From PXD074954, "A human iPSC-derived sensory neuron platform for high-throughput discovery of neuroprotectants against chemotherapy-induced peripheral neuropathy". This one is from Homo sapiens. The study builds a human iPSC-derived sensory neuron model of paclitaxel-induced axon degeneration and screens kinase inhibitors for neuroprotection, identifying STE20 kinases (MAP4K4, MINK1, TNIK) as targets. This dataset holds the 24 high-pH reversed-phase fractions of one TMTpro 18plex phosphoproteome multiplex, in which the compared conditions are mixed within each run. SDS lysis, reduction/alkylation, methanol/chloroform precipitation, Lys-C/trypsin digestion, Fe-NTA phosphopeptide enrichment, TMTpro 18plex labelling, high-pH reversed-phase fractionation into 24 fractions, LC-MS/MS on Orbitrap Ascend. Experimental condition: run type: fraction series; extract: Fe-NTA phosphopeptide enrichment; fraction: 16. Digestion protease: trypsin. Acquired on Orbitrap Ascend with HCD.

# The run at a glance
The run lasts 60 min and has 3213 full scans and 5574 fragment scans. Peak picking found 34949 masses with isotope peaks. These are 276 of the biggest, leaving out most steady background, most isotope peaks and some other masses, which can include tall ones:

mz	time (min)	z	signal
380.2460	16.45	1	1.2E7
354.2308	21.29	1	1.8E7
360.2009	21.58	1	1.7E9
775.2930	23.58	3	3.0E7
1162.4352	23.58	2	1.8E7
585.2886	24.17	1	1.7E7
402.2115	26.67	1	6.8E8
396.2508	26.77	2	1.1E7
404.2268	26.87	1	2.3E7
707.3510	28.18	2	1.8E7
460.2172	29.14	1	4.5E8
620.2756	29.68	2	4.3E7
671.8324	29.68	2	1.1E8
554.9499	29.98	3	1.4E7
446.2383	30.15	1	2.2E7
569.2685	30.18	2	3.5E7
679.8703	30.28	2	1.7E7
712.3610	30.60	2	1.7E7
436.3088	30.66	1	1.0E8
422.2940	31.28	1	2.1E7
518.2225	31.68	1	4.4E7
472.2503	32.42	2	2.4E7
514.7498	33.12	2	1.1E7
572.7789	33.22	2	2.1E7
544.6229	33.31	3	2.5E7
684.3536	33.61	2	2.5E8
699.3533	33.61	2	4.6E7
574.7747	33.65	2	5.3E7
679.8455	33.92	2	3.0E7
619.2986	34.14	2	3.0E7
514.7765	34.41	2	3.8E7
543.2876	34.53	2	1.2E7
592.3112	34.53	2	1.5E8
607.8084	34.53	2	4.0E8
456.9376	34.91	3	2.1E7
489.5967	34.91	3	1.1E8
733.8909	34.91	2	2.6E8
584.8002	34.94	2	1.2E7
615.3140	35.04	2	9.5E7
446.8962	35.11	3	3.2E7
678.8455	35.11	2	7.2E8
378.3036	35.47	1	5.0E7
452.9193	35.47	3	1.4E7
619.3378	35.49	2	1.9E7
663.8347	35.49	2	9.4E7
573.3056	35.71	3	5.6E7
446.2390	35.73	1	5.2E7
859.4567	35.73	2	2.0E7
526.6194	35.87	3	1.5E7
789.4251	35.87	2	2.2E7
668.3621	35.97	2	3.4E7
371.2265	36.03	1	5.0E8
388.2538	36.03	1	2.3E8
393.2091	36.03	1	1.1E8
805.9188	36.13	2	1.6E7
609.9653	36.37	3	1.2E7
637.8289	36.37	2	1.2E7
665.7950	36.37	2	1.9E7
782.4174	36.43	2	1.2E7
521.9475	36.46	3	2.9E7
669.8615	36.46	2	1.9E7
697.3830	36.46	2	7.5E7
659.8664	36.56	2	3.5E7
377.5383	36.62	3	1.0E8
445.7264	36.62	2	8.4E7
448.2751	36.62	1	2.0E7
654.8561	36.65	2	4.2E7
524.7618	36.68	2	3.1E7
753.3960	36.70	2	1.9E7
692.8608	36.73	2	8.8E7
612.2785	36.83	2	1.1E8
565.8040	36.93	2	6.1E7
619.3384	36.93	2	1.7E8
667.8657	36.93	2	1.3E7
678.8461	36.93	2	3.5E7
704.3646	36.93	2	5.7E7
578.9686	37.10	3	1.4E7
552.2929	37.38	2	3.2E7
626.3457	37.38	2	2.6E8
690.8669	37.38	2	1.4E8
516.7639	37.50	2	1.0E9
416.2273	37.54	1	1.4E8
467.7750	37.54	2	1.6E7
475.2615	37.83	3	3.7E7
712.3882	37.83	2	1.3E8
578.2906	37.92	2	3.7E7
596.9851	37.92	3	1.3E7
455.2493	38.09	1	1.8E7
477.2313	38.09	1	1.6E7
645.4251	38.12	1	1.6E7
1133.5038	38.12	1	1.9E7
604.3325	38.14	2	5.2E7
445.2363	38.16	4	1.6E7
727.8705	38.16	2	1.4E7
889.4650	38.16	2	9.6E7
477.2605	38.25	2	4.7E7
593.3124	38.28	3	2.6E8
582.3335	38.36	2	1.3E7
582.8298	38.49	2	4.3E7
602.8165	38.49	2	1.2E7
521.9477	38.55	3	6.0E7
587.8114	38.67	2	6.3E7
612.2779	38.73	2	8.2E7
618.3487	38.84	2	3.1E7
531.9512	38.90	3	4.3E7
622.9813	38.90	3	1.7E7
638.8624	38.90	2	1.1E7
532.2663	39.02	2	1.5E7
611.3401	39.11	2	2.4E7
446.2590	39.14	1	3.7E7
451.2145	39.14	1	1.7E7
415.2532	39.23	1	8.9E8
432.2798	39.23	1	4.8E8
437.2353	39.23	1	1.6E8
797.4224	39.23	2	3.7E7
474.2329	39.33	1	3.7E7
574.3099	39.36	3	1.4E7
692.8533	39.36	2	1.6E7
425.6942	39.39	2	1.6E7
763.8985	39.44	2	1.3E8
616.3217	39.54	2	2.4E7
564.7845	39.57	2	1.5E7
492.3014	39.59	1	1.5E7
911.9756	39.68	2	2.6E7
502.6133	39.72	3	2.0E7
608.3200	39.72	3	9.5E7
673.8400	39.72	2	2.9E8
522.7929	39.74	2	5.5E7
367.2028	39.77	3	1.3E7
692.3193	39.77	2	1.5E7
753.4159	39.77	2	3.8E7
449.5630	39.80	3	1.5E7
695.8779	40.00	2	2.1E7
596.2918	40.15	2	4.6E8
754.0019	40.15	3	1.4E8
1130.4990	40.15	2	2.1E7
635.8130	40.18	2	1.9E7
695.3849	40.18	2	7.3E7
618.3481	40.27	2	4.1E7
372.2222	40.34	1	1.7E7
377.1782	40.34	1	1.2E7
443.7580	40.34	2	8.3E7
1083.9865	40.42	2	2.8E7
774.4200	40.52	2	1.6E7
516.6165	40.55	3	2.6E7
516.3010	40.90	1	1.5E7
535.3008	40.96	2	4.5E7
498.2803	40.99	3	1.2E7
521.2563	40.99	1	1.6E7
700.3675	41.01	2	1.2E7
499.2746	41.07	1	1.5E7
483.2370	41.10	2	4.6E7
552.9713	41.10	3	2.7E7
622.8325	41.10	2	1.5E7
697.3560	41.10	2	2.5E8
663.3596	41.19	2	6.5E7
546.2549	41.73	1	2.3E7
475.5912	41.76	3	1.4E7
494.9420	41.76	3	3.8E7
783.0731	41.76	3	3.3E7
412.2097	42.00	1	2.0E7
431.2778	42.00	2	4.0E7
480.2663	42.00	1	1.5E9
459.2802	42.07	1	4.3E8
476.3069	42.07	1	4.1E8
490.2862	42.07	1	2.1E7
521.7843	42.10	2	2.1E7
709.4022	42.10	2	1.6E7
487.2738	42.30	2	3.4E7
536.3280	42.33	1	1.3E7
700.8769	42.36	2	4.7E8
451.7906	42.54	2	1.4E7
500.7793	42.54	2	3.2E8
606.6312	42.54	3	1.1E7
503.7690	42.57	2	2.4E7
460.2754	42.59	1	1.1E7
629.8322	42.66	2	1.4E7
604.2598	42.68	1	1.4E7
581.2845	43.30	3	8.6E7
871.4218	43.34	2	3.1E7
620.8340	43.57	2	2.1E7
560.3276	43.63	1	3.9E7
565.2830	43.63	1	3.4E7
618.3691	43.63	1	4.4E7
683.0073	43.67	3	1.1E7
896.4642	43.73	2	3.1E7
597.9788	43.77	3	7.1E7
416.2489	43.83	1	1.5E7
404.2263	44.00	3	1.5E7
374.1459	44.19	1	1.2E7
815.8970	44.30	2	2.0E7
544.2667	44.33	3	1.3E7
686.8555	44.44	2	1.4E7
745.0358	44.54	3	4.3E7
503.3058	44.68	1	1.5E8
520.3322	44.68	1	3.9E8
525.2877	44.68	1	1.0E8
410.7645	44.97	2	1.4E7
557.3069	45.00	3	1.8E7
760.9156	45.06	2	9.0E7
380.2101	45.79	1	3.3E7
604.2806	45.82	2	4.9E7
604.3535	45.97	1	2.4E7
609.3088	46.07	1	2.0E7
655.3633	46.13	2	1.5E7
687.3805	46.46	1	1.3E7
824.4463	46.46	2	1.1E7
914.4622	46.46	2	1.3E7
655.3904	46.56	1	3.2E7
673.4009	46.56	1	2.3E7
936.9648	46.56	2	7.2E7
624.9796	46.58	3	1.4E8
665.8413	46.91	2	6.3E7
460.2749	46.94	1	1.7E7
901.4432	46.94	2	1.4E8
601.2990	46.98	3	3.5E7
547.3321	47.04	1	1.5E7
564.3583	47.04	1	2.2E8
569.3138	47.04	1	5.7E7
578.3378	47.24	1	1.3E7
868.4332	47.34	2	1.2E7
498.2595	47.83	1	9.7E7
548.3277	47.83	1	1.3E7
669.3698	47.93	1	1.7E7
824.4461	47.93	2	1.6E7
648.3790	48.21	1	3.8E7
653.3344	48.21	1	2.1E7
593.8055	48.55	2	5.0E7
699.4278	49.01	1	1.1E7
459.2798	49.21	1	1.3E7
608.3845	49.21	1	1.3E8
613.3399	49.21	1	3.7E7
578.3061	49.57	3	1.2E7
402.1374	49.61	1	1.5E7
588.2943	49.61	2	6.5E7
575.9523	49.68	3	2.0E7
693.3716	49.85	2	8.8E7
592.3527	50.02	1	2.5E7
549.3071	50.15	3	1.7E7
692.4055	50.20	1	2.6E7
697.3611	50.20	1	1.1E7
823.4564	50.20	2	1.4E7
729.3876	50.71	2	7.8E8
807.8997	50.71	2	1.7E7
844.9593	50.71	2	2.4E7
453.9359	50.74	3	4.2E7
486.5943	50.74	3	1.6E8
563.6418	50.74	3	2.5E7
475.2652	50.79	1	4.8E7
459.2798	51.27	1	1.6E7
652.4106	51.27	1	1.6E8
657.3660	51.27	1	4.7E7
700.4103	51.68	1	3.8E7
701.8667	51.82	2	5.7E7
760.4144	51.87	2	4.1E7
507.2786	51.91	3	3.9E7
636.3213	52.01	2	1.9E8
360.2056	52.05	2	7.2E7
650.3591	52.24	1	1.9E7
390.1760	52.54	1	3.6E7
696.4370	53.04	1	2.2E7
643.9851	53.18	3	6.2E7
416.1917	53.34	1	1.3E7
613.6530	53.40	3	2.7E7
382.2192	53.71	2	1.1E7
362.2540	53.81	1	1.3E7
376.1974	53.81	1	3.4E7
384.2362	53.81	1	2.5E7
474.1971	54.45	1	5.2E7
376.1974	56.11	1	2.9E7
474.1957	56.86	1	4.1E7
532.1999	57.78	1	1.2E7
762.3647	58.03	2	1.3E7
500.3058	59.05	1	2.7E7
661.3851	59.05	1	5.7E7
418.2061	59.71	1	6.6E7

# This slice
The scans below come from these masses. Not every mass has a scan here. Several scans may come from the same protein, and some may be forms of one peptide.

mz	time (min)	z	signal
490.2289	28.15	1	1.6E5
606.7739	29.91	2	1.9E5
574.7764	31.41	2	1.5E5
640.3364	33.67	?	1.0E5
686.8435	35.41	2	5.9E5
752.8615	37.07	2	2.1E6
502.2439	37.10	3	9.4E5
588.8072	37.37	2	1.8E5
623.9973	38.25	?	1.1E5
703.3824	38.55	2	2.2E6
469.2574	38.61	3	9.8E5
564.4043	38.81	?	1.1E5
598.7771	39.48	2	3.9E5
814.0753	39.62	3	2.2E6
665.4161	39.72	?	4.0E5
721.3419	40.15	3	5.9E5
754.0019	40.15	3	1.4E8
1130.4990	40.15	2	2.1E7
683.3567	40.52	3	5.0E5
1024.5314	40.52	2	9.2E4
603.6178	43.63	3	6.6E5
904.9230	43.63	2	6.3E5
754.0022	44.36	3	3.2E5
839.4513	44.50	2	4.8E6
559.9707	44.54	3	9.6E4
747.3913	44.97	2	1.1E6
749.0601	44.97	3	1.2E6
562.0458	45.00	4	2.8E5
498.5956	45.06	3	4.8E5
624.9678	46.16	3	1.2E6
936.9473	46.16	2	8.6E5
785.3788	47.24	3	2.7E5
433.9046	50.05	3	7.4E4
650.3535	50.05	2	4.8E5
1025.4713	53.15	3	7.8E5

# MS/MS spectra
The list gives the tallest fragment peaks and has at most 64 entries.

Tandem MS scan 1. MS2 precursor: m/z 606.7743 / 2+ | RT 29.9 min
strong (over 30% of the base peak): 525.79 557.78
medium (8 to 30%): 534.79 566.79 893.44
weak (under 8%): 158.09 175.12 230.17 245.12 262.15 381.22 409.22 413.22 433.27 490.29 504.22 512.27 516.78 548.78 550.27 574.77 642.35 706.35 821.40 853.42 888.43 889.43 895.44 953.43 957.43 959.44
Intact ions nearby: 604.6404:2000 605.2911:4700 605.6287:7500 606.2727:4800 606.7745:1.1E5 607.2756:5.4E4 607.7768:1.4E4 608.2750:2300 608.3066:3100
Marked peaks: y1 (175.12), y2 (262.15), y3 (409.22), b2 (433.27), b3 (490.29), y1-17 (158.09), y2-17 (245.12), b5-98 (706.35), b6-98 (853.42), parent-98(2+) (557.78), parent-64(2+) (574.77)
Suggested sequence: [TMTpro]-GAGM[Oxidation]S[Phospho]FSR - 99%

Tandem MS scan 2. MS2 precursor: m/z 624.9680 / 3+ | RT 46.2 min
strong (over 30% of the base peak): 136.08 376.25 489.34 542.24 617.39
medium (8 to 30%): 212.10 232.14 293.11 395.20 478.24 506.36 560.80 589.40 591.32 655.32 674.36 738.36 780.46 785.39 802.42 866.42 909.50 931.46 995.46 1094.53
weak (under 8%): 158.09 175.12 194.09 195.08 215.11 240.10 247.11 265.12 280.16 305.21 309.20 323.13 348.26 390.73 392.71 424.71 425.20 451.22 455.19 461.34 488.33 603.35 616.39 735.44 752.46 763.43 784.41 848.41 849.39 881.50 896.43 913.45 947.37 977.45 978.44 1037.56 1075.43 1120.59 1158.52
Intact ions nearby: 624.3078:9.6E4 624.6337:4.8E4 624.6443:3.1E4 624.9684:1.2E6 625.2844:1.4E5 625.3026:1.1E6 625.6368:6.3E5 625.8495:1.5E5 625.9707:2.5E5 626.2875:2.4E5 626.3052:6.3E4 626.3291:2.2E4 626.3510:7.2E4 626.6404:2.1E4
Marked peaks: y1 (175.12), y2 (232.14), y3 (395.20), y4 (542.24), y5 (655.32), b1 (376.25), b2 (489.34), b3 (617.39), b4 (780.46), b5 (909.50), b6 (1037.56), y1-17 (158.09), y2-17 (215.11), y4-64 (478.24), y5-64 (591.32), y6-98 (738.36), y7-98 (866.42), y7-17 (947.37), y8-98 (995.46), y8-18 (1075.43), y9-98 (1158.52), b4-17 (763.43), b7-98 (1120.59), a1 (348.26), a2 (461.34), a3 (589.40), a4 (752.46), a5 (881.50), YE-28 internal (265.12), YE internal (293.11), imm. Y (136.08), intact tag (305.21)
Suggested sequence: [TMTpro]-ALQYEQT[Phospho]LM[Oxidation]YGR - 99%

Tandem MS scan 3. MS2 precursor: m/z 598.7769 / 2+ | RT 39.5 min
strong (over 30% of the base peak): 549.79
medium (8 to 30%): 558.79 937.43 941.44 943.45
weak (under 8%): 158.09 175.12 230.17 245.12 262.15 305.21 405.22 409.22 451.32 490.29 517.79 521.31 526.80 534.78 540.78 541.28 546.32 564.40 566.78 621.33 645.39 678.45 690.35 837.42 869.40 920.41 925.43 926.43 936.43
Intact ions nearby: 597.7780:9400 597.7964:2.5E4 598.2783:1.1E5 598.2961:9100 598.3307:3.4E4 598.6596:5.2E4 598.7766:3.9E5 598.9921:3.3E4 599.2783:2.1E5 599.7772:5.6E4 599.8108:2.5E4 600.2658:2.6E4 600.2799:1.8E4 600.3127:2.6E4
Against scan 1, the neutral mass is about 15.99 Da lighter. Recurring here: scan 1's b3, y1, y2 and y3.
Marked peaks: y1 (175.12), y2 (262.15), y3 (409.22), b3 (490.29), b4 (621.33), y1-17 (158.09), y2-17 (245.12), b5-98 (690.35), b6-98 (837.42), parent-98(2+) (549.79), intact tag (305.21)
Suggested sequence: [TMTpro]-GAGMS[Phospho]FSR - 99%

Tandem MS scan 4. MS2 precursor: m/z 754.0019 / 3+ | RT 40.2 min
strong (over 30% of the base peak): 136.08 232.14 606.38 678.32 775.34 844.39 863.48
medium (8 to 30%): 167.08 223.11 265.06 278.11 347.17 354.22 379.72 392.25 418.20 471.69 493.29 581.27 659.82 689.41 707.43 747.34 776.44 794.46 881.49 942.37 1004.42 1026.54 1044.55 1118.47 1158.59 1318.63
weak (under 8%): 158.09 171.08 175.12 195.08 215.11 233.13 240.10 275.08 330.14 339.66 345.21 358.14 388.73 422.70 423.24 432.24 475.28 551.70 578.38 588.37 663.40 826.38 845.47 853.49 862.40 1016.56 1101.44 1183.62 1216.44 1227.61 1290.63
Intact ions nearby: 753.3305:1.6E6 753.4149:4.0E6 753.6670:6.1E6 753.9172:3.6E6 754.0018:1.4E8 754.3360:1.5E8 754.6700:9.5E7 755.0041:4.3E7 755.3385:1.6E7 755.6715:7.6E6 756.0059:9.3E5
Marked peaks: y1 (175.12), y2 (232.14), y3 (347.17), y4 (418.20), y5 (581.27), y6 (678.32), y6(2+) (339.66), y8 (942.37), y8(2+) (471.69), y9(2+) (551.70), y10 (1216.44), b1 (392.25), b2 (493.29), b3 (606.38), b4 (707.43), b5 (794.46), b6 (881.49), b7 (1044.55), b8 (1158.59), b9 (1318.63), y1-17 (158.09), y2-17 (215.11), y3-17 (330.14), y7-98 (747.34), y8-98 (844.39), y8-98(2+) (422.70), y9-98 (1004.42), y10-98 (1118.47), b2-18 (475.28), b3-18 (588.37), b4-18 (689.41), b5-18 (776.44), b6-18 (863.48), b7-18 (1026.54), a3 (578.38), a6 (853.49), a7 (1016.56), a9 (1290.63), PS[Phospho] internal (265.06), NC[Carbamidomethyl] internal (275.08), YN internal (278.11), imm. Y (136.08)
Suggested sequence: [TMTpro]-STLTSSYNC[Carbamidomethyl]PS[Phospho]PYADGR - 99%

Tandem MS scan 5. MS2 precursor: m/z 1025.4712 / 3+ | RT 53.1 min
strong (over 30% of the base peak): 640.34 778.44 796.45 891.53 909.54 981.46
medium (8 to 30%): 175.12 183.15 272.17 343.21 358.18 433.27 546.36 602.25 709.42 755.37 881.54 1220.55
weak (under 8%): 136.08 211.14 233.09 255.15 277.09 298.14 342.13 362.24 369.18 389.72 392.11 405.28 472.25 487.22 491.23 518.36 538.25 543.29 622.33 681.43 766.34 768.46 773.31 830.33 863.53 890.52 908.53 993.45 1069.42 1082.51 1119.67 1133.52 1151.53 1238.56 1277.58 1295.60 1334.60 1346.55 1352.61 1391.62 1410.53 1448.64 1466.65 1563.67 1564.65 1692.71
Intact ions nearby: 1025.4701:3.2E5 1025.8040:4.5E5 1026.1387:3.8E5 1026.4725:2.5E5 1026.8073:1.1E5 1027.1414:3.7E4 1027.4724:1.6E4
Marked peaks: y1 (175.12), y2 (272.17), y3 (343.21), y4 (472.25), y5 (543.29), y6 (640.34), y7 (755.37), y9 (981.46), y9(2+) (491.23), y10 (1082.51), b1 (362.24), b2 (433.27), b3 (546.36), b4 (709.42), b5 (796.45), b6 (909.54), b8 (1119.67), y2-17 (255.15), y6-18 (622.33), y11-98 (1151.53), y12-98 (1238.56), y14-98 (1352.61), y16-98 (1466.65), b5-18 (778.44), b6-18 (891.53), a2 (405.28), a3 (518.36), a4 (681.43), a5 (768.46), a6 (881.54), IP-28 internal (183.15), IP internal (211.14), M[Oxidation]E internal (277.09), PAE internal (298.14), PED internal (342.13), PIM[Oxidation] internal (358.18), PAEA internal (369.18), M[Oxidation]ED internal (392.11), PIM[Oxidation]E internal (487.22), PIM[Oxidation]ED internal (602.25), imm. Y (136.08)
Suggested sequence: [TMTpro]-GAIYSIPIM[Oxidation]EDGGGGSS[Phospho]TPEDPAEAPR - 75%; or [TMTpro]-GAIYSIPIM[Oxidation]EDGGGGS[Phospho]STPEDPAEAPR - 20%; or [TMTpro]-GAIYSIPIM[Oxidation]EDGGGGSST[Phospho]PEDPAEAPR - 5%

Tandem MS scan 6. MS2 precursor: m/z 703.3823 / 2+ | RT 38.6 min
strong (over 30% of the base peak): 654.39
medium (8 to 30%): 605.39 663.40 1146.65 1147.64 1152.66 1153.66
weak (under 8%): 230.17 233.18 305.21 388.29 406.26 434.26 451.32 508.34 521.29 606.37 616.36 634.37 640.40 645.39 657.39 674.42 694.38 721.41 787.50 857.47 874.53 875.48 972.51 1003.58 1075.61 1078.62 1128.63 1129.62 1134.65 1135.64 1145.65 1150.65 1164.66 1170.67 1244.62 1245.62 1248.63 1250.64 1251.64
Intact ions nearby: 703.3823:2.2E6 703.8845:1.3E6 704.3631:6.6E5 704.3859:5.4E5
Marked peaks: y1 (451.32), y2 (508.34), y3 (605.39), y6 (972.51), b1 (434.26), b2 (521.29), b3 (634.37), y4-98 (674.42), y5-98 (787.50), y6-98 (874.53), b3-18 (616.36), b6-98 (857.47), a1 (406.26), a3 (606.37), parent-98(2+) (654.39), parent-18(2+) (694.38), intact tag (305.21)
Suggested sequence: [TMTpro]-ESLS[Phospho]PGK[TMTpro] - 99%

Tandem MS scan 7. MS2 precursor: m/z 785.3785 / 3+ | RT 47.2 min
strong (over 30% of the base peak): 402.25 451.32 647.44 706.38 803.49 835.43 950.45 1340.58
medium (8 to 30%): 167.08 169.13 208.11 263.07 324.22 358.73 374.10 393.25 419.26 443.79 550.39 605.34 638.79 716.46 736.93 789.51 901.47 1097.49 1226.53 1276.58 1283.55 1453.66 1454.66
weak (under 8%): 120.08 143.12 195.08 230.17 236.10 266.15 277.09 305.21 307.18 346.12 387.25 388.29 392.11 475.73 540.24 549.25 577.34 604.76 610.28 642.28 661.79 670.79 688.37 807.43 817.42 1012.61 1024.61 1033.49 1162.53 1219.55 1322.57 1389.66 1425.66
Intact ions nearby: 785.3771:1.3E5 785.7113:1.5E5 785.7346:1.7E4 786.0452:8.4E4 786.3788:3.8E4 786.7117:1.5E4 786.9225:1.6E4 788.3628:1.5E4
Marked peaks: y1 (451.32), y2 (550.39), y3 (647.44), y3(2+) (324.22), y5 (901.47), b1 (419.26), b2 (605.34), b3 (706.38), b4 (835.43), b5 (950.45), b6 (1097.49), b7 (1226.53), b8 (1283.55), b9 (1340.58), b10 (1453.66), y4-98 (716.46), y4-98(2+) (358.73), y5-98 (803.49), y5-98(2+) (402.25), b3-18 (688.37), b4-18 (817.42), b6-64 (1033.49), b7-64 (1162.53), b8-64 (1219.55), b9-64 (1276.58), b9-18 (1322.57), b10-64 (1389.66), a2 (577.34), a4 (807.43), a10 (1425.66), DM[Oxidation] internal (263.07), M[Oxidation]E internal (277.09), TED internal (346.12), EDM[Oxidation]-18 internal (374.10), EDM[Oxidation] internal (392.11), intact tag (305.21), b10 13C (1454.66)
Suggested sequence: [TMTpro]-NWTEDM[Oxidation]EGGISS[Phospho]PVK[TMTpro] - 99%

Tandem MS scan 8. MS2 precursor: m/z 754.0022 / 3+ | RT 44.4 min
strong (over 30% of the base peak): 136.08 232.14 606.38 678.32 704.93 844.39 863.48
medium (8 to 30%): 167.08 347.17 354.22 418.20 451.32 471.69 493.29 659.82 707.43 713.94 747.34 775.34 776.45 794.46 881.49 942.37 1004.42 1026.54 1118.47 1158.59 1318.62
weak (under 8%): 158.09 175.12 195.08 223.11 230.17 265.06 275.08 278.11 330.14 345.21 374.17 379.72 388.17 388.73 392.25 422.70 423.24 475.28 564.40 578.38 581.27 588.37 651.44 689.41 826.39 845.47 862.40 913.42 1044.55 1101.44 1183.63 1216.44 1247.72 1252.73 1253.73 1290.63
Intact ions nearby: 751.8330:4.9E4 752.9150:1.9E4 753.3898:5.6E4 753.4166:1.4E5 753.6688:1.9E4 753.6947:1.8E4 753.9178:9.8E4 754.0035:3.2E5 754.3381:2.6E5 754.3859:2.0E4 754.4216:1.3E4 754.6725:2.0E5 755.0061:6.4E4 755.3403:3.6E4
The same precursor as scan 4, but 4 min later. The peaks in common include scan 4's y2, y3, y4, y5, y6, y8, y8(2+) and y10.
Marked peaks: y1 (175.12), y2 (232.14), y3 (347.17), y4 (418.20), y5 (581.27), y6 (678.32), y8 (942.37), y8(2+) (471.69), y10 (1216.44), b1 (392.25), b2 (493.29), b3 (606.38), b4 (707.43), b5 (794.46), b6 (881.49), b7 (1044.55), b8 (1158.59), b9 (1318.62), y1-17 (158.09), y3-17 (330.14), y7-98 (747.34), y7-98(2+) (374.17), y8-98 (844.39), y8-98(2+) (422.70), y9-98 (1004.42), y10-98 (1118.47), b2-18 (475.28), b3-18 (588.37), b4-18 (689.41), b5-18 (776.45), b6-18 (863.48), b7-18 (1026.54), a3 (578.38), a9 (1290.63), PS[Phospho] internal (265.06), NC[Carbamidomethyl] internal (275.08), YN internal (278.11), imm. Y (136.08)
Suggested sequence: [TMTpro]-STLTSSYNC[Carbamidomethyl]PS[Phospho]PYADGR - 99%

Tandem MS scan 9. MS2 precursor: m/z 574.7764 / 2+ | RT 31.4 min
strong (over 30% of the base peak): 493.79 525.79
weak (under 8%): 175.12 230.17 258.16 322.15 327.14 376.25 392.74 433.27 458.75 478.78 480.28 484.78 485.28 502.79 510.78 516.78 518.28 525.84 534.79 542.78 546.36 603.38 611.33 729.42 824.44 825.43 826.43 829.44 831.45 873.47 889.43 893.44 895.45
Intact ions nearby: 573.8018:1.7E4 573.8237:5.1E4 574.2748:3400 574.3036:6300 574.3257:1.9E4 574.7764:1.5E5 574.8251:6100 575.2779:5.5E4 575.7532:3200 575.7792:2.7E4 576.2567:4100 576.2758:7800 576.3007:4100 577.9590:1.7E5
Marked peaks: y1 (175.12), y2 (322.15), b1 (376.25), b2 (433.27), b3 (546.36), b4 (603.38), y2-64 (258.16), b6-98 (729.42), parent-98(2+) (525.79), parent-64(2+) (542.78)
Suggested sequence: [TMTpro]-AGLGGS[Phospho]M[Oxidation]R - 99%

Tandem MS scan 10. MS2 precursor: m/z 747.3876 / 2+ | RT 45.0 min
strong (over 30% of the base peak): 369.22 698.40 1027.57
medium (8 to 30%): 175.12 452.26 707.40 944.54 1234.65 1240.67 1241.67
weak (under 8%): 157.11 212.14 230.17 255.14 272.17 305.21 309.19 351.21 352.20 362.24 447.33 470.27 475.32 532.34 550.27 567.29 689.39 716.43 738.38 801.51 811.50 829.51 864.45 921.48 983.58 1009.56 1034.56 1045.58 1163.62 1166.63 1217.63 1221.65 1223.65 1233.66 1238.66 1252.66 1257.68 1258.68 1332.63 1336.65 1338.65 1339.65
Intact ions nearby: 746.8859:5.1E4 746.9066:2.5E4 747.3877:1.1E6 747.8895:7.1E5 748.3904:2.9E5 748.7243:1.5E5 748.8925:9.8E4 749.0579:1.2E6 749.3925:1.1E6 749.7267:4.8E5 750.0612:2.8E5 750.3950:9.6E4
Marked peaks: y1 (175.12), y2 (272.17), y3 (369.22), b1 (362.24), b2 (475.32), b3 (532.34), b5 (716.43), b6 (829.51), b7 (944.54), y1-18 (157.11), y2-17 (255.14), y3-18 (351.21), y3-17 (352.20), y4-98 (452.26), y5-98 (567.29), y8-98 (864.45), y9-98 (921.48), y10-98 (1034.56), b6-18 (811.50), b8-98 (1027.57), a2 (447.33), a6 (801.51), parent-98(2+) (698.40), parent-18(2+) (738.38), intact tag (305.21)
Suggested sequence: [TMTpro]-GLGPSIDT[Phospho]PPR - 99%

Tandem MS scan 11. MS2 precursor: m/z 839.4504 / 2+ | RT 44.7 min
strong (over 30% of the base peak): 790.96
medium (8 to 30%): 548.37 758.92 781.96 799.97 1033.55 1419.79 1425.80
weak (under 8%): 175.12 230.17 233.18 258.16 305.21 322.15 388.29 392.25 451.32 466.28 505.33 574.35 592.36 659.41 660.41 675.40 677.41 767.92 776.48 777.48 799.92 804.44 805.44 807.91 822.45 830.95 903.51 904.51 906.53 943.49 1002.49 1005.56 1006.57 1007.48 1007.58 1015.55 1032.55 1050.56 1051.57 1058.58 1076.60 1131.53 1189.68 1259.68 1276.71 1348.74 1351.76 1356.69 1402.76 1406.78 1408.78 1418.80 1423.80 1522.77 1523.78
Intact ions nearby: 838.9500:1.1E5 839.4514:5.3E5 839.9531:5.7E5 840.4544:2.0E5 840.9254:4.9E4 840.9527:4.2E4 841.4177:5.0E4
Marked peaks: y1 (451.32), y2 (548.37), y3 (677.41), y4 (776.48), y6 (1006.57), b1 (392.25), b2 (505.33), y3-18 (659.41), b3-98 (574.35), b4-98 (675.40), b5-98 (804.44), b6-98 (903.51), b7-98 (1032.55), intact tag (305.21), y6 13C (1007.58)
Suggested sequence: [TMTpro]-SLS[Phospho]TEVEPK[TMTpro] - 85%; or [TMTpro]-SLST[Phospho]EVEPK[TMTpro] - 10%

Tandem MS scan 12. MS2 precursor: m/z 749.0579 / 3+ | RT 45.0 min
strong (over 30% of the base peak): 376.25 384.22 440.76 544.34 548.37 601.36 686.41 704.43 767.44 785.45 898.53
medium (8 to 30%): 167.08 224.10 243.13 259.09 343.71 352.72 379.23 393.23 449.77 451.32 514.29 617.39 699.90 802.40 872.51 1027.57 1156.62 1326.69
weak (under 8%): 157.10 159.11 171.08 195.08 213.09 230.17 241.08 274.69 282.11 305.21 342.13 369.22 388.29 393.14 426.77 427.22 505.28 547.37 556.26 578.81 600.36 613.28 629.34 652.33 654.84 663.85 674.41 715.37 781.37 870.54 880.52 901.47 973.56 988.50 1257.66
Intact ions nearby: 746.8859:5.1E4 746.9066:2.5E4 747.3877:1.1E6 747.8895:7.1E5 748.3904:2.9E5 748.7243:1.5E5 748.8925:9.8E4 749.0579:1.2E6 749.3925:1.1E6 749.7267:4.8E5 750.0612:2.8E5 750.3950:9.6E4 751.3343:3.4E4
Marked peaks: y1 (451.32), y2 (548.37), y2(2+) (274.69), y3 (715.37), y4 (802.40), y5 (901.47), y6 (988.50), b1 (376.25), b3 (544.34), b4 (601.36), b6 (785.45), b7 (898.53), b8 (1027.57), b9 (1156.62), b10 (1257.66), y3-98 (617.39), y4-98 (704.43), y4-98(2+) (352.72), b6-18 (767.44), b7-18 (880.52), b11-18 (1326.69), a7 (870.54), EE-18 internal (241.08), LE internal (243.13), EE internal (259.09), PSLE internal (427.22), PSLEE internal (556.26), intact tag (305.21)
Suggested sequence: [TMTpro]-APAGPSLEETSVSS[Phospho]PK[TMTpro] - 99%

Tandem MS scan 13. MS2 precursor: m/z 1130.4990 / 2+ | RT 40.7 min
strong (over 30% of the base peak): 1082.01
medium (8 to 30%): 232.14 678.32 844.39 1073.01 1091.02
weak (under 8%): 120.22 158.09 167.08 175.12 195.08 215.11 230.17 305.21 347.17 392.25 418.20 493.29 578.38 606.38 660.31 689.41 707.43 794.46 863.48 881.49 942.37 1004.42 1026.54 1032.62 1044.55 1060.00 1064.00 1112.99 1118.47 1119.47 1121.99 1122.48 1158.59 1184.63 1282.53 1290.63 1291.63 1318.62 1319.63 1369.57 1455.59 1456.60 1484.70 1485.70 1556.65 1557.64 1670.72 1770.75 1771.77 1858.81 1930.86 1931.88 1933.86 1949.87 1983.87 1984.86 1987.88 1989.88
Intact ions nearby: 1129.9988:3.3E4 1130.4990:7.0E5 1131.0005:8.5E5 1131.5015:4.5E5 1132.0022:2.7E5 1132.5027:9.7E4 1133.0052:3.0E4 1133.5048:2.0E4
Same neutral mass as scan 4, at another charge and at about the same time. Shared peaks include scan 4's b8, b9, y1, y2, y3, y4, y6 and y8.
Marked peaks: y1 (175.12), y2 (232.14), y3 (347.17), y4 (418.20), y6 (678.32), y8 (942.37), b1 (392.25), b2 (493.29), b3 (606.38), b4 (707.43), b5 (794.46), b6 (881.49), b7 (1044.55), b8 (1158.59), b9 (1318.62), y1-17 (158.09), y2-17 (215.11), y6-18 (660.31), y8-98 (844.39), y9-98 (1004.42), y10-98 (1118.47), y13-98 (1455.59), y14-98 (1556.65), b4-18 (689.41), b6-18 (863.48), b7-18 (1026.54), b11-98 (1484.70), a3 (578.38), a9 (1290.63), parent-17(2+) (1121.99), intact tag (305.21), a9 13C (1291.63), b9 13C (1319.63), b11-98 13C (1485.70)
Suggested sequence: [TMTpro]-STLTSSYNC[Carbamidomethyl]PS[Phospho]PYADGR - 99%

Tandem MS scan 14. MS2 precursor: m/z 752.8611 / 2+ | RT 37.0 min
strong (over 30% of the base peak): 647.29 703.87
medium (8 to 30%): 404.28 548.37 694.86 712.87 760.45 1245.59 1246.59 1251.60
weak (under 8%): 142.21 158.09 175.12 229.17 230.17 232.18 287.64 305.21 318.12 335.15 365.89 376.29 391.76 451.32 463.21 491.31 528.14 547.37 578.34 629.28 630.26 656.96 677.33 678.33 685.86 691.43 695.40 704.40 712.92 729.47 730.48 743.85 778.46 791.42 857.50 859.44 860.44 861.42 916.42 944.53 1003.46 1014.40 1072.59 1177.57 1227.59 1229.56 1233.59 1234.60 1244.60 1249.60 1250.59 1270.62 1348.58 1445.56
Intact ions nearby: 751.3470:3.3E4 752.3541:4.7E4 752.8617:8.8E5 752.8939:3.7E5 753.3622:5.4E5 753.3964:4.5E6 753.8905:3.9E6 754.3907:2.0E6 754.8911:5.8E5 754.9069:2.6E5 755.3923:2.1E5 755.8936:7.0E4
Marked peaks: y1 (175.12), y2 (335.15), y3 (463.21), y5 (647.29), y8 (1014.40), b1 (404.28), b2 (491.31), b3 (578.34), b4 (691.43), y1-17 (158.09), y2-17 (318.12), y5-18 (629.28), y5-17 (630.26), y8-98 (916.42), y9-98 (1003.46), b5-98 (760.45), b6-98 (857.50), b7-98 (944.53), b8-98 (1072.59), a1 (376.29), parent-98(2+) (703.87), parent-18(2+) (743.85), intact tag (305.21)
Suggested sequence: [TMTpro]-VSSLS[Phospho]PSQC[Carbamidomethyl]R - 99%

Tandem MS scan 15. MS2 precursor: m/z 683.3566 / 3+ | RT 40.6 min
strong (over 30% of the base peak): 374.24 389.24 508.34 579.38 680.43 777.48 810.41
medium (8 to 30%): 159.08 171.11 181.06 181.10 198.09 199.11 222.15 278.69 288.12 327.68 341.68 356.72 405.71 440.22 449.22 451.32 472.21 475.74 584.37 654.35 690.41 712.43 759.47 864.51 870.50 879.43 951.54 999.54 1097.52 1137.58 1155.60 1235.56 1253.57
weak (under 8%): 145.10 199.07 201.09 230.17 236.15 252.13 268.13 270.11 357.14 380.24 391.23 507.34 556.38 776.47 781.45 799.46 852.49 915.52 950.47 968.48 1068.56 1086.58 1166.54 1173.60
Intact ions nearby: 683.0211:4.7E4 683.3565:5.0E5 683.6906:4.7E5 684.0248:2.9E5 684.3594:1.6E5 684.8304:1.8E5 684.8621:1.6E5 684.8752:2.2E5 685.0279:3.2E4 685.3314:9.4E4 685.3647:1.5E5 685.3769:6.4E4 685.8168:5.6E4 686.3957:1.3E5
Marked peaks: y1 (451.32), y2 (508.34), y3 (579.38), y4 (680.43), y5 (777.48), y5(2+) (389.24), y6 (864.51), y7 (951.54), b1 (472.21), b4 (810.41), b6 (968.48), b7 (1097.52), y5-18 (759.47), y5-18(2+) (380.24), b3-98 (584.37), b4-98 (712.43), b5-98 (799.46), b5-18 (879.43), b6-98 (870.50), b6-18 (950.47), b7-98 (999.54), b8-98 (1086.58), b8-18 (1166.54), b9-98 (1173.60), b9-18 (1253.57), a3 (654.35), SA internal (159.08), PT-28 internal (171.11), PT-18 internal (181.10), PT internal (199.11), AE internal (201.09), SAE-18 internal (270.11), SAE internal (288.12)
Suggested sequence: [TMTpro]-S[Phospho]PLQSAESSPTAGK[TMTpro] - 99%

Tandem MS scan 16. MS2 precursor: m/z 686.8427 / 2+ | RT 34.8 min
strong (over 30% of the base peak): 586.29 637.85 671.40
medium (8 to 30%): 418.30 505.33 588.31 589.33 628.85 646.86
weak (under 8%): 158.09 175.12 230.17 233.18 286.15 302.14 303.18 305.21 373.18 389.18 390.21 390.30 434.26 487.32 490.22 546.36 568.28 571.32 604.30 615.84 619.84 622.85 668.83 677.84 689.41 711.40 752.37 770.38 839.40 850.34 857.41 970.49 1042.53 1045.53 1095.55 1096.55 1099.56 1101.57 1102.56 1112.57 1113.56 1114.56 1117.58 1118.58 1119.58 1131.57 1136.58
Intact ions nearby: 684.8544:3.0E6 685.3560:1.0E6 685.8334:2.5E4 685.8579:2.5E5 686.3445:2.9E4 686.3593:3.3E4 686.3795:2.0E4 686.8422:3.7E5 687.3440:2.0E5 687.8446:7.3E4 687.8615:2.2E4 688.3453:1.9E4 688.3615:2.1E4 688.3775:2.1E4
Marked peaks: y1 (175.12), b1 (418.30), b2 (505.33), y1-17 (158.09), y3-17 (302.14), y4-17 (389.18), y8-98 (770.38), y8-18 (850.34), y9-98 (857.41), b2-18 (487.32), a1 (390.30), parent-98(2+) (637.85), parent-18(2+) (677.84), intact tag (305.21)
Suggested sequence: [TMTpro]-ISS[Phospho]TPPSGSR - 40%; or [TMTpro]-ISST[Phospho]PPSGSR - 40%; or [TMTpro]-ISSTPPS[Phospho]GSR - 5%

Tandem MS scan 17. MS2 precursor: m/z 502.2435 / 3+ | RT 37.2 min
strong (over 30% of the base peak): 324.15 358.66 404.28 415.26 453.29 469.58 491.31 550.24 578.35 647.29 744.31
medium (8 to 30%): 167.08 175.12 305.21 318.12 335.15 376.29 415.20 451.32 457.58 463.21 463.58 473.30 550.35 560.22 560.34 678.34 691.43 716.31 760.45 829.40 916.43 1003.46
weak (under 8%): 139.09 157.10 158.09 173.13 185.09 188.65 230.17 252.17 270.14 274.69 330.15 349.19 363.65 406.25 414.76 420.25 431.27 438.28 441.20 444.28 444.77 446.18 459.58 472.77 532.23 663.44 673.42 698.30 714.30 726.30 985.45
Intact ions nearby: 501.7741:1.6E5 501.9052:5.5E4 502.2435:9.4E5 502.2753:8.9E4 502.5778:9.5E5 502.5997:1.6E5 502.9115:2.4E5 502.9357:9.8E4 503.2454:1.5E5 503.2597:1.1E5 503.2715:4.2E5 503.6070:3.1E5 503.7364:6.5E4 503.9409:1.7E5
Same neutral mass as scan 14, in a different charge state and at about the same time. The peaks in common include that scan's b1, b2, b3, b4, y1, y2, y3 and y5.
Marked peaks: y1 (175.12), y2 (335.15), y3 (463.21), y4 (550.24), y5 (647.29), y5(2+) (324.15), b1 (404.28), b2 (491.31), b3 (578.35), b4 (691.43), y1-17 (158.09), y2-17 (318.12), y3-17 (446.18), y4-18 (532.23), y6-98 (716.31), y6-98(2+) (358.66), y7-98 (829.40), y7-98(2+) (415.20), y8-98 (916.43), y9-98 (1003.46), b2-18 (473.30), b3-18 (560.34), b4-18 (673.42), b5-98 (760.45), a1 (376.29), a3 (550.35), a4 (663.44), parent-98(3+) (469.58), PS-28 internal (157.10), PS-18 internal (167.08), PS internal (185.09), intact tag (305.21)
Suggested sequence: [TMTpro]-VSSLS[Phospho]PSQC[Carbamidomethyl]R - 99%

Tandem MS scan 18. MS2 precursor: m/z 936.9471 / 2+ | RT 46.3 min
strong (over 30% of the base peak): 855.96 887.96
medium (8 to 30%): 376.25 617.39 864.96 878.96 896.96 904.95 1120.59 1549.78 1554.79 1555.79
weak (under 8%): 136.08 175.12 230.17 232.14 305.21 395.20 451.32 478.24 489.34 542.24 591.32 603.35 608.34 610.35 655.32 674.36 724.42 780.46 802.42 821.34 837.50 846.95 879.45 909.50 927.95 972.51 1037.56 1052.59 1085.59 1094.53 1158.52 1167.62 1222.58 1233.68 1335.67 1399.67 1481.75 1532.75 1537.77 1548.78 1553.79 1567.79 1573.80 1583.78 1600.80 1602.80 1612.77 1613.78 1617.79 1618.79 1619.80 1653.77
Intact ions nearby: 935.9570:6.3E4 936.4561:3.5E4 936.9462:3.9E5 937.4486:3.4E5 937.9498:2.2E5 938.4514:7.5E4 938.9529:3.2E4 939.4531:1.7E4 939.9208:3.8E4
The same neutral mass as scan 2, at another charge and at about the same time. Recurring here: that scan's b4, b5, b6, y1, y2, y3, y4 and y5.
Marked peaks: y1 (175.12), y2 (232.14), y3 (395.20), y4 (542.24), y5 (655.32), b1 (376.25), b2 (489.34), b3 (617.39), b4 (780.46), b5 (909.50), b6 (1037.56), y4-64 (478.24), y5-64 (591.32), y9-98 (1158.52), y11-98 (1399.67), b7-98 (1120.59), b8-98 (1233.68), b11-98 (1600.80), parent-98(2+) (887.96), parent-64(2+) (904.95), parent-18(2+) (927.95), imm. Y (136.08), intact tag (305.21)
Suggested sequence: [TMTpro]-ALQYEQT[Phospho]LM[Oxidation]YGR - 99%

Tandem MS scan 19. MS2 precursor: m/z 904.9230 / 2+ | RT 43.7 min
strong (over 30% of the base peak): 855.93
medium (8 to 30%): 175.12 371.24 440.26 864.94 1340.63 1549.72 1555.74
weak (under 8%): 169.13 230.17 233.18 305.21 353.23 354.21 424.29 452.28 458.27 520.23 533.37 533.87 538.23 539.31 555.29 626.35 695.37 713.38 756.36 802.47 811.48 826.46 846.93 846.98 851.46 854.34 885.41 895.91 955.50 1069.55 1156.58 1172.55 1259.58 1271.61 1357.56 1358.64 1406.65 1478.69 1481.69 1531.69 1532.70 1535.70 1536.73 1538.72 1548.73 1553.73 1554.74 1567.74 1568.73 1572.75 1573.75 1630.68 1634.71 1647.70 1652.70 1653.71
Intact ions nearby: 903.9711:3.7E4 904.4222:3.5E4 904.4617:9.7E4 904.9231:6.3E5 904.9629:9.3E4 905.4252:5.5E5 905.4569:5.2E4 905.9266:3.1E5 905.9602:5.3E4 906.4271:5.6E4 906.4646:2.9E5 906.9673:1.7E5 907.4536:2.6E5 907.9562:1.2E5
Marked peaks: y1 (175.12), y3 (371.24), y4 (538.23), y7 (854.34), y12 (1357.56), b1 (452.28), b2 (539.31), b3 (626.35), b4 (713.38), b5 (826.46), b6 (955.50), b7 (1069.55), b8 (1156.58), b9 (1271.61), y3-18 (353.23), y3-17 (354.21), y4-98 (440.26), y4-18 (520.23), y5-98 (555.29), y7-98 (756.36), y8-98 (885.41), y11-98 (1172.55), y12-98 (1259.58), b4-18 (695.37), b10-98 (1340.63), a1 (424.29), parent-98(2+) (855.93), parent-18(2+) (895.91), intact tag (305.21)
Suggested sequence: [TMTpro]-FSSSIENSDS[Phospho]PVR - 99%

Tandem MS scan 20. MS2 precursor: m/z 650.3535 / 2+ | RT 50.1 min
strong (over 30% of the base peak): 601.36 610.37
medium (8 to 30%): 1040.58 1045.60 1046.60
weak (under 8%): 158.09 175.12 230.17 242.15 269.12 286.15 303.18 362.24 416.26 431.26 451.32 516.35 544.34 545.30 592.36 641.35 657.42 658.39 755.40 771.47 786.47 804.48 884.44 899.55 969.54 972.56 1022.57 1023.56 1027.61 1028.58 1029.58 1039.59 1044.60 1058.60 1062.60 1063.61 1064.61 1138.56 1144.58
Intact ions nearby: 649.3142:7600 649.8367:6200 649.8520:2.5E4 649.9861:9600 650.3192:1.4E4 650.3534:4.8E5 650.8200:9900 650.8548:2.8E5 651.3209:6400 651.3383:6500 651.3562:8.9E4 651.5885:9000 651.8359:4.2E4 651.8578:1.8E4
Marked peaks: y1 (175.12), y2 (303.18), y3 (416.26), y4 (545.30), y5 (658.39), y6 (771.47), b1 (362.24), b4 (755.40), b5 (884.44), y1-17 (158.09), y2-17 (286.15), b2-98 (431.26), b3-98 (544.34), b4-98 (657.42), b5-98 (786.47), b6-98 (899.55), b7-98 (1027.61), parent-98(2+) (601.36), parent-18(2+) (641.35), LQ internal (242.15)
Suggested sequence: [TMTpro]-GS[Phospho]LLELQR - 99%

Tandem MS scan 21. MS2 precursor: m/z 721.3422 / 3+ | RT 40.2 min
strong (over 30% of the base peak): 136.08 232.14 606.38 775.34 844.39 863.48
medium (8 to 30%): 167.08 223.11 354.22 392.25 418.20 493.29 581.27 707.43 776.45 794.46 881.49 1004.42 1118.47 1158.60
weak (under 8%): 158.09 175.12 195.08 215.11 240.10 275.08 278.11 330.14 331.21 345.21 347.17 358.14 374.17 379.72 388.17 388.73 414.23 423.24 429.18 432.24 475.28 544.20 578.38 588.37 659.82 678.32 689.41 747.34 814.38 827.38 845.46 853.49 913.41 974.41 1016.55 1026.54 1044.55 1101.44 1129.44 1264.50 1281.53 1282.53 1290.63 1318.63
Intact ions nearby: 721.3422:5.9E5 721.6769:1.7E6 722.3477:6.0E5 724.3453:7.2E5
Compared with scan 13, the neutral mass is about 97.98 Da lighter. The peaks in common include that scan's b7, b8, b9, y1, y2, y3, y4 and y6. Moved by the same mass: that scan's y8 to 844.39.
Marked peaks: y1 (175.12), y2 (232.14), y3 (347.17), y4 (418.20), y5 (581.27), y6 (678.32), y7 (747.34), y7(2+) (374.17), y8 (844.39), y9 (1004.42), y10 (1118.47), y11 (1281.53), b1 (392.25), b2 (493.29), b3 (606.38), b4 (707.43), b5 (794.46), b6 (881.49), b7 (1044.55), b8 (1158.60), b9 (1318.63), y1-17 (158.09), y2-17 (215.11), y3-17 (330.14), y10-17 (1101.44), y11-17 (1264.50), b2-18 (475.28), b3-18 (588.37), b4-18 (689.41), b5-18 (776.45), b6-18 (863.48), b7-18 (1026.54), a3 (578.38), a6 (853.49), a7 (1016.55), a9 (1290.63), PS[Dehydrated] internal (167.08), NC[Carbamidomethyl] internal (275.08), YN internal (278.11), imm. Y (136.08), y11 13C (1282.53)
Suggested sequence: [TMTpro]-STLTSSYNC[Carbamidomethyl]PS[Dehydrated]PYADGR - 90%

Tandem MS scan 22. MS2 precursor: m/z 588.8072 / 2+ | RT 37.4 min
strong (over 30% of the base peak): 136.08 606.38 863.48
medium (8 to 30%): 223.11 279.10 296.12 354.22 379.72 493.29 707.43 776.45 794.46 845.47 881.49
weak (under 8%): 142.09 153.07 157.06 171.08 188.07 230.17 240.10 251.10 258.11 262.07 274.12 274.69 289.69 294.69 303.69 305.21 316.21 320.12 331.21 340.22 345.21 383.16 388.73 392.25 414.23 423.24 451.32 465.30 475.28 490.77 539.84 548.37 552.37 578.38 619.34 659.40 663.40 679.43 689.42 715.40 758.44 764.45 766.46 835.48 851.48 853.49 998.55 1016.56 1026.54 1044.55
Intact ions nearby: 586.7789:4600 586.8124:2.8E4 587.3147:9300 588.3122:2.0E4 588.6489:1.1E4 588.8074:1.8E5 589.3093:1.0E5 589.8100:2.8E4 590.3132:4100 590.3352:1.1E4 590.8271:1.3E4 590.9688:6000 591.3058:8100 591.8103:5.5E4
Compared with scan 21, this peptide measures about 985.40 Da lighter. Recurring here: scan 21's b1, b2, b3, b4, b5, b6 and b7. Moved by the same mass: that scan's y11 to 296.12 (y2 here).
Marked peaks: y2 (296.12), y3 (383.16), b1 (392.25), b2 (493.29), b3 (606.38), b4 (707.43), b5 (794.46), b6 (881.49), b7 (1044.55), y2-17 (279.10), b2-18 (475.28), b4-18 (689.42), b5-18 (776.45), b6-18 (863.48), b7-18 (1026.54), a2 (465.30), a3 (578.38), a4 (679.43), a5 (766.46), a6 (853.49), a7 (1016.56), SY-28 internal (223.11), SY internal (251.10), imm. Y (136.08), intact tag (305.21)
Suggested sequence: [TMTpro]-STLTSSYN - 99%

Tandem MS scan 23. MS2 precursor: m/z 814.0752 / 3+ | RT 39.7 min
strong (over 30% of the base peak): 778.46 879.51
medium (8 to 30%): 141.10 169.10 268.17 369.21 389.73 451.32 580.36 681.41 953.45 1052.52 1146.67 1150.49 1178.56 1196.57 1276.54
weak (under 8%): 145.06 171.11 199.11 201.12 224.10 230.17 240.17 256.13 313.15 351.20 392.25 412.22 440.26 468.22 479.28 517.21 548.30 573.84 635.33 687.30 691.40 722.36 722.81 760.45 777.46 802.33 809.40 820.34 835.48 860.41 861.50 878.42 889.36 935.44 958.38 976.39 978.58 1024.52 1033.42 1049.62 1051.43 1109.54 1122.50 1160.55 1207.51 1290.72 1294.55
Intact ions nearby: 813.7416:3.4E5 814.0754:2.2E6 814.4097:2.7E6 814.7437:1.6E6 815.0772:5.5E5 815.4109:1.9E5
Marked peaks: y1 (451.32), y2 (580.36), y3 (681.41), y4 (778.46), y4(2+) (389.73), y5 (879.51), y5(2+) (440.26), y6 (978.58), y7 (1049.62), y8 (1146.67), y8(2+) (573.84), y10 (1290.72), b1 (392.25), b2 (479.28), b5 (820.34), b8 (1051.43), b9 (1150.49), b10 (1207.51), b11 (1294.55), y4-18 (760.45), y5-18 (861.50), b3-98 (548.30), b4-98 (635.33), b5-98 (722.36), b5-18 (802.33), b6-98 (809.40), b6-18 (889.36), b7-18 (976.39), b8-98 (953.45), b8-18 (1033.42), b9-98 (1052.52), b10-98 (1109.54), b11-98 (1196.57), b11-18 (1276.54), a9 (1122.50), PA-28 internal (141.10), SG internal (145.06), PA internal (169.10), AV internal (171.11), TP internal (199.11), VT internal (201.12), SPA internal (256.13), PAV internal (268.17), GSPA internal (313.15), PAVT internal (369.21)
Suggested sequence: [TMTpro]-SSS[Phospho]SSSSGVGSPAVTPTEK[TMTpro] - 80%; or [TMTpro]-SSSS[Phospho]SSSGVGSPAVTPTEK[TMTpro] - 10%

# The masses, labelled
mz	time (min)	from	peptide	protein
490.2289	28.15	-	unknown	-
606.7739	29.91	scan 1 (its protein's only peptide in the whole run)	[TMTpro]-GAGM[Oxidation]S[Phospho]FSR	RNF123 (rests on one peptide)
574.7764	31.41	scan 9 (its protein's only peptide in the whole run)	[TMTpro]-AGLGGS[Phospho]M[Oxidation]R	DCAF5 (rests on one peptide)
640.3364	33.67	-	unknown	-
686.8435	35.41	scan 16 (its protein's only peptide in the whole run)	[TMTpro]-ISS[Phospho]TPPSGSR (site uncertain)	TDRG1 (rests on one peptide)
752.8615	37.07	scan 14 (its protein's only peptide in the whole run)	[TMTpro]-VSSLS[Phospho]PSQC[Carbamidomethyl]R	THSD1 (rests on one peptide)
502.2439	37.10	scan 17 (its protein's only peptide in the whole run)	[TMTpro]-VSSLS[Phospho]PSQC[Carbamidomethyl]R	THSD1 (rests on one peptide)
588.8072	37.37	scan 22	[TMTpro]-STLTSSYN	CELSR2
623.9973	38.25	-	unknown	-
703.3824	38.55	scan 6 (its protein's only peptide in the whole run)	[TMTpro]-ESLS[Phospho]PGK[TMTpro]	NEXN (rests on one peptide)
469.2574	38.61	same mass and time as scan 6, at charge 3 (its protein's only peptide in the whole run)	[TMTpro]-ESLS[Phospho]PGK[TMTpro]	NEXN (rests on one peptide)
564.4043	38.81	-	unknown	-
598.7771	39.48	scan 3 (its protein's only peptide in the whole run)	[TMTpro]-GAGMS[Phospho]FSR	RNF123 (rests on one peptide)
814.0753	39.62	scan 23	[TMTpro]-SSS[Phospho]SSSSGVGSPAVTPTEK[TMTpro] (site uncertain)	SRGAP3
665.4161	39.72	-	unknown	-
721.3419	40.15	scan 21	[TMTpro]-STLTSSYNC[Carbamidomethyl]PS[Dehydrated]PYADGR	CELSR2
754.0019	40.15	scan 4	[TMTpro]-STLTSSYNC[Carbamidomethyl]PS[Phospho]PYADGR	CELSR2
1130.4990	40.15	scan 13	[TMTpro]-STLTSSYNC[Carbamidomethyl]PS[Phospho]PYADGR	CELSR2
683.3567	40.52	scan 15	[TMTpro]-S[Phospho]PLQSAESSPTAGK[TMTpro]	TEX2
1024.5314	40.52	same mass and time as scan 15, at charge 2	[TMTpro]-S[Phospho]PLQSAESSPTAGK[TMTpro]	TEX2
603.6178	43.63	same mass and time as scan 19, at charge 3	[TMTpro]-FSSSIENSDS[Phospho]PVR	SVIL
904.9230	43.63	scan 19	[TMTpro]-FSSSIENSDS[Phospho]PVR	SVIL
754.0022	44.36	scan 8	[TMTpro]-STLTSSYNC[Carbamidomethyl]PS[Phospho]PYADGR	CELSR2
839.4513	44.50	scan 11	[TMTpro]-SLS[Phospho]TEVEPK[TMTpro] (site uncertain)	TEX2
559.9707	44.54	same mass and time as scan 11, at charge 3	[TMTpro]-SLS[Phospho]TEVEPK[TMTpro] (site uncertain)	TEX2
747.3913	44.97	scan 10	[TMTpro]-GLGPSIDT[Phospho]PPR	SRGAP3
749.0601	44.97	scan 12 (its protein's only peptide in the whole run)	[TMTpro]-APAGPSLEETSVSS[Phospho]PK[TMTpro]	HEATR6 (rests on one peptide)
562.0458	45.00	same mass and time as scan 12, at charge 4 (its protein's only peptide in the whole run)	[TMTpro]-APAGPSLEETSVSS[Phospho]PK[TMTpro]	HEATR6 (rests on one peptide)
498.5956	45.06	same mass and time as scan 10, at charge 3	[TMTpro]-GLGPSIDT[Phospho]PPR	SRGAP3
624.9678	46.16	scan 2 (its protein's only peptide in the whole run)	[TMTpro]-ALQYEQT[Phospho]LM[Oxidation]YGR	CLCN2 (rests on one peptide)
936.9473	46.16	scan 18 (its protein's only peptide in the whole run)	[TMTpro]-ALQYEQT[Phospho]LM[Oxidation]YGR	CLCN2 (rests on one peptide)
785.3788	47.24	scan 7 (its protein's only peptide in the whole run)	[TMTpro]-NWTEDM[Oxidation]EGGISS[Phospho]PVK[TMTpro]	NFIC (rests on one peptide)
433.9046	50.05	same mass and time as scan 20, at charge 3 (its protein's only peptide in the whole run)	[TMTpro]-GS[Phospho]LLELQR	SYNE1 (rests on one peptide)
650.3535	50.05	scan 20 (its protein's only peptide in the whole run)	[TMTpro]-GS[Phospho]LLELQR	SYNE1 (rests on one peptide)
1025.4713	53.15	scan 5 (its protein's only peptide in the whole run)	[TMTpro]-GAIYSIPIM[Oxidation]EDGGGGSS[Phospho]TPEDPAEAPR (site uncertain)	BCAN (rests on one peptide)

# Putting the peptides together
- Scans 4, 8, 13, 21 and 22: 2 peptides of Cadherin EGF LAG seven-pass G-type receptor 2 (CELSR2, Q9HCU4). These scans cover residues 2638-2654 of its 2923 residues.
- Scans 10 and 23: 2 peptides of SLIT-ROBO Rho GTPase-activating protein 3 (SRGAP3, O43295). These scans cover residues 878-888 and 1068-1086 of its 1099 residues.
- Scans 11 and 15: 2 peptides of Testis-expressed protein 2 (TEX2, Q8IWB9). These scans cover residues 194-202 and 794-807 of its 1127 residues.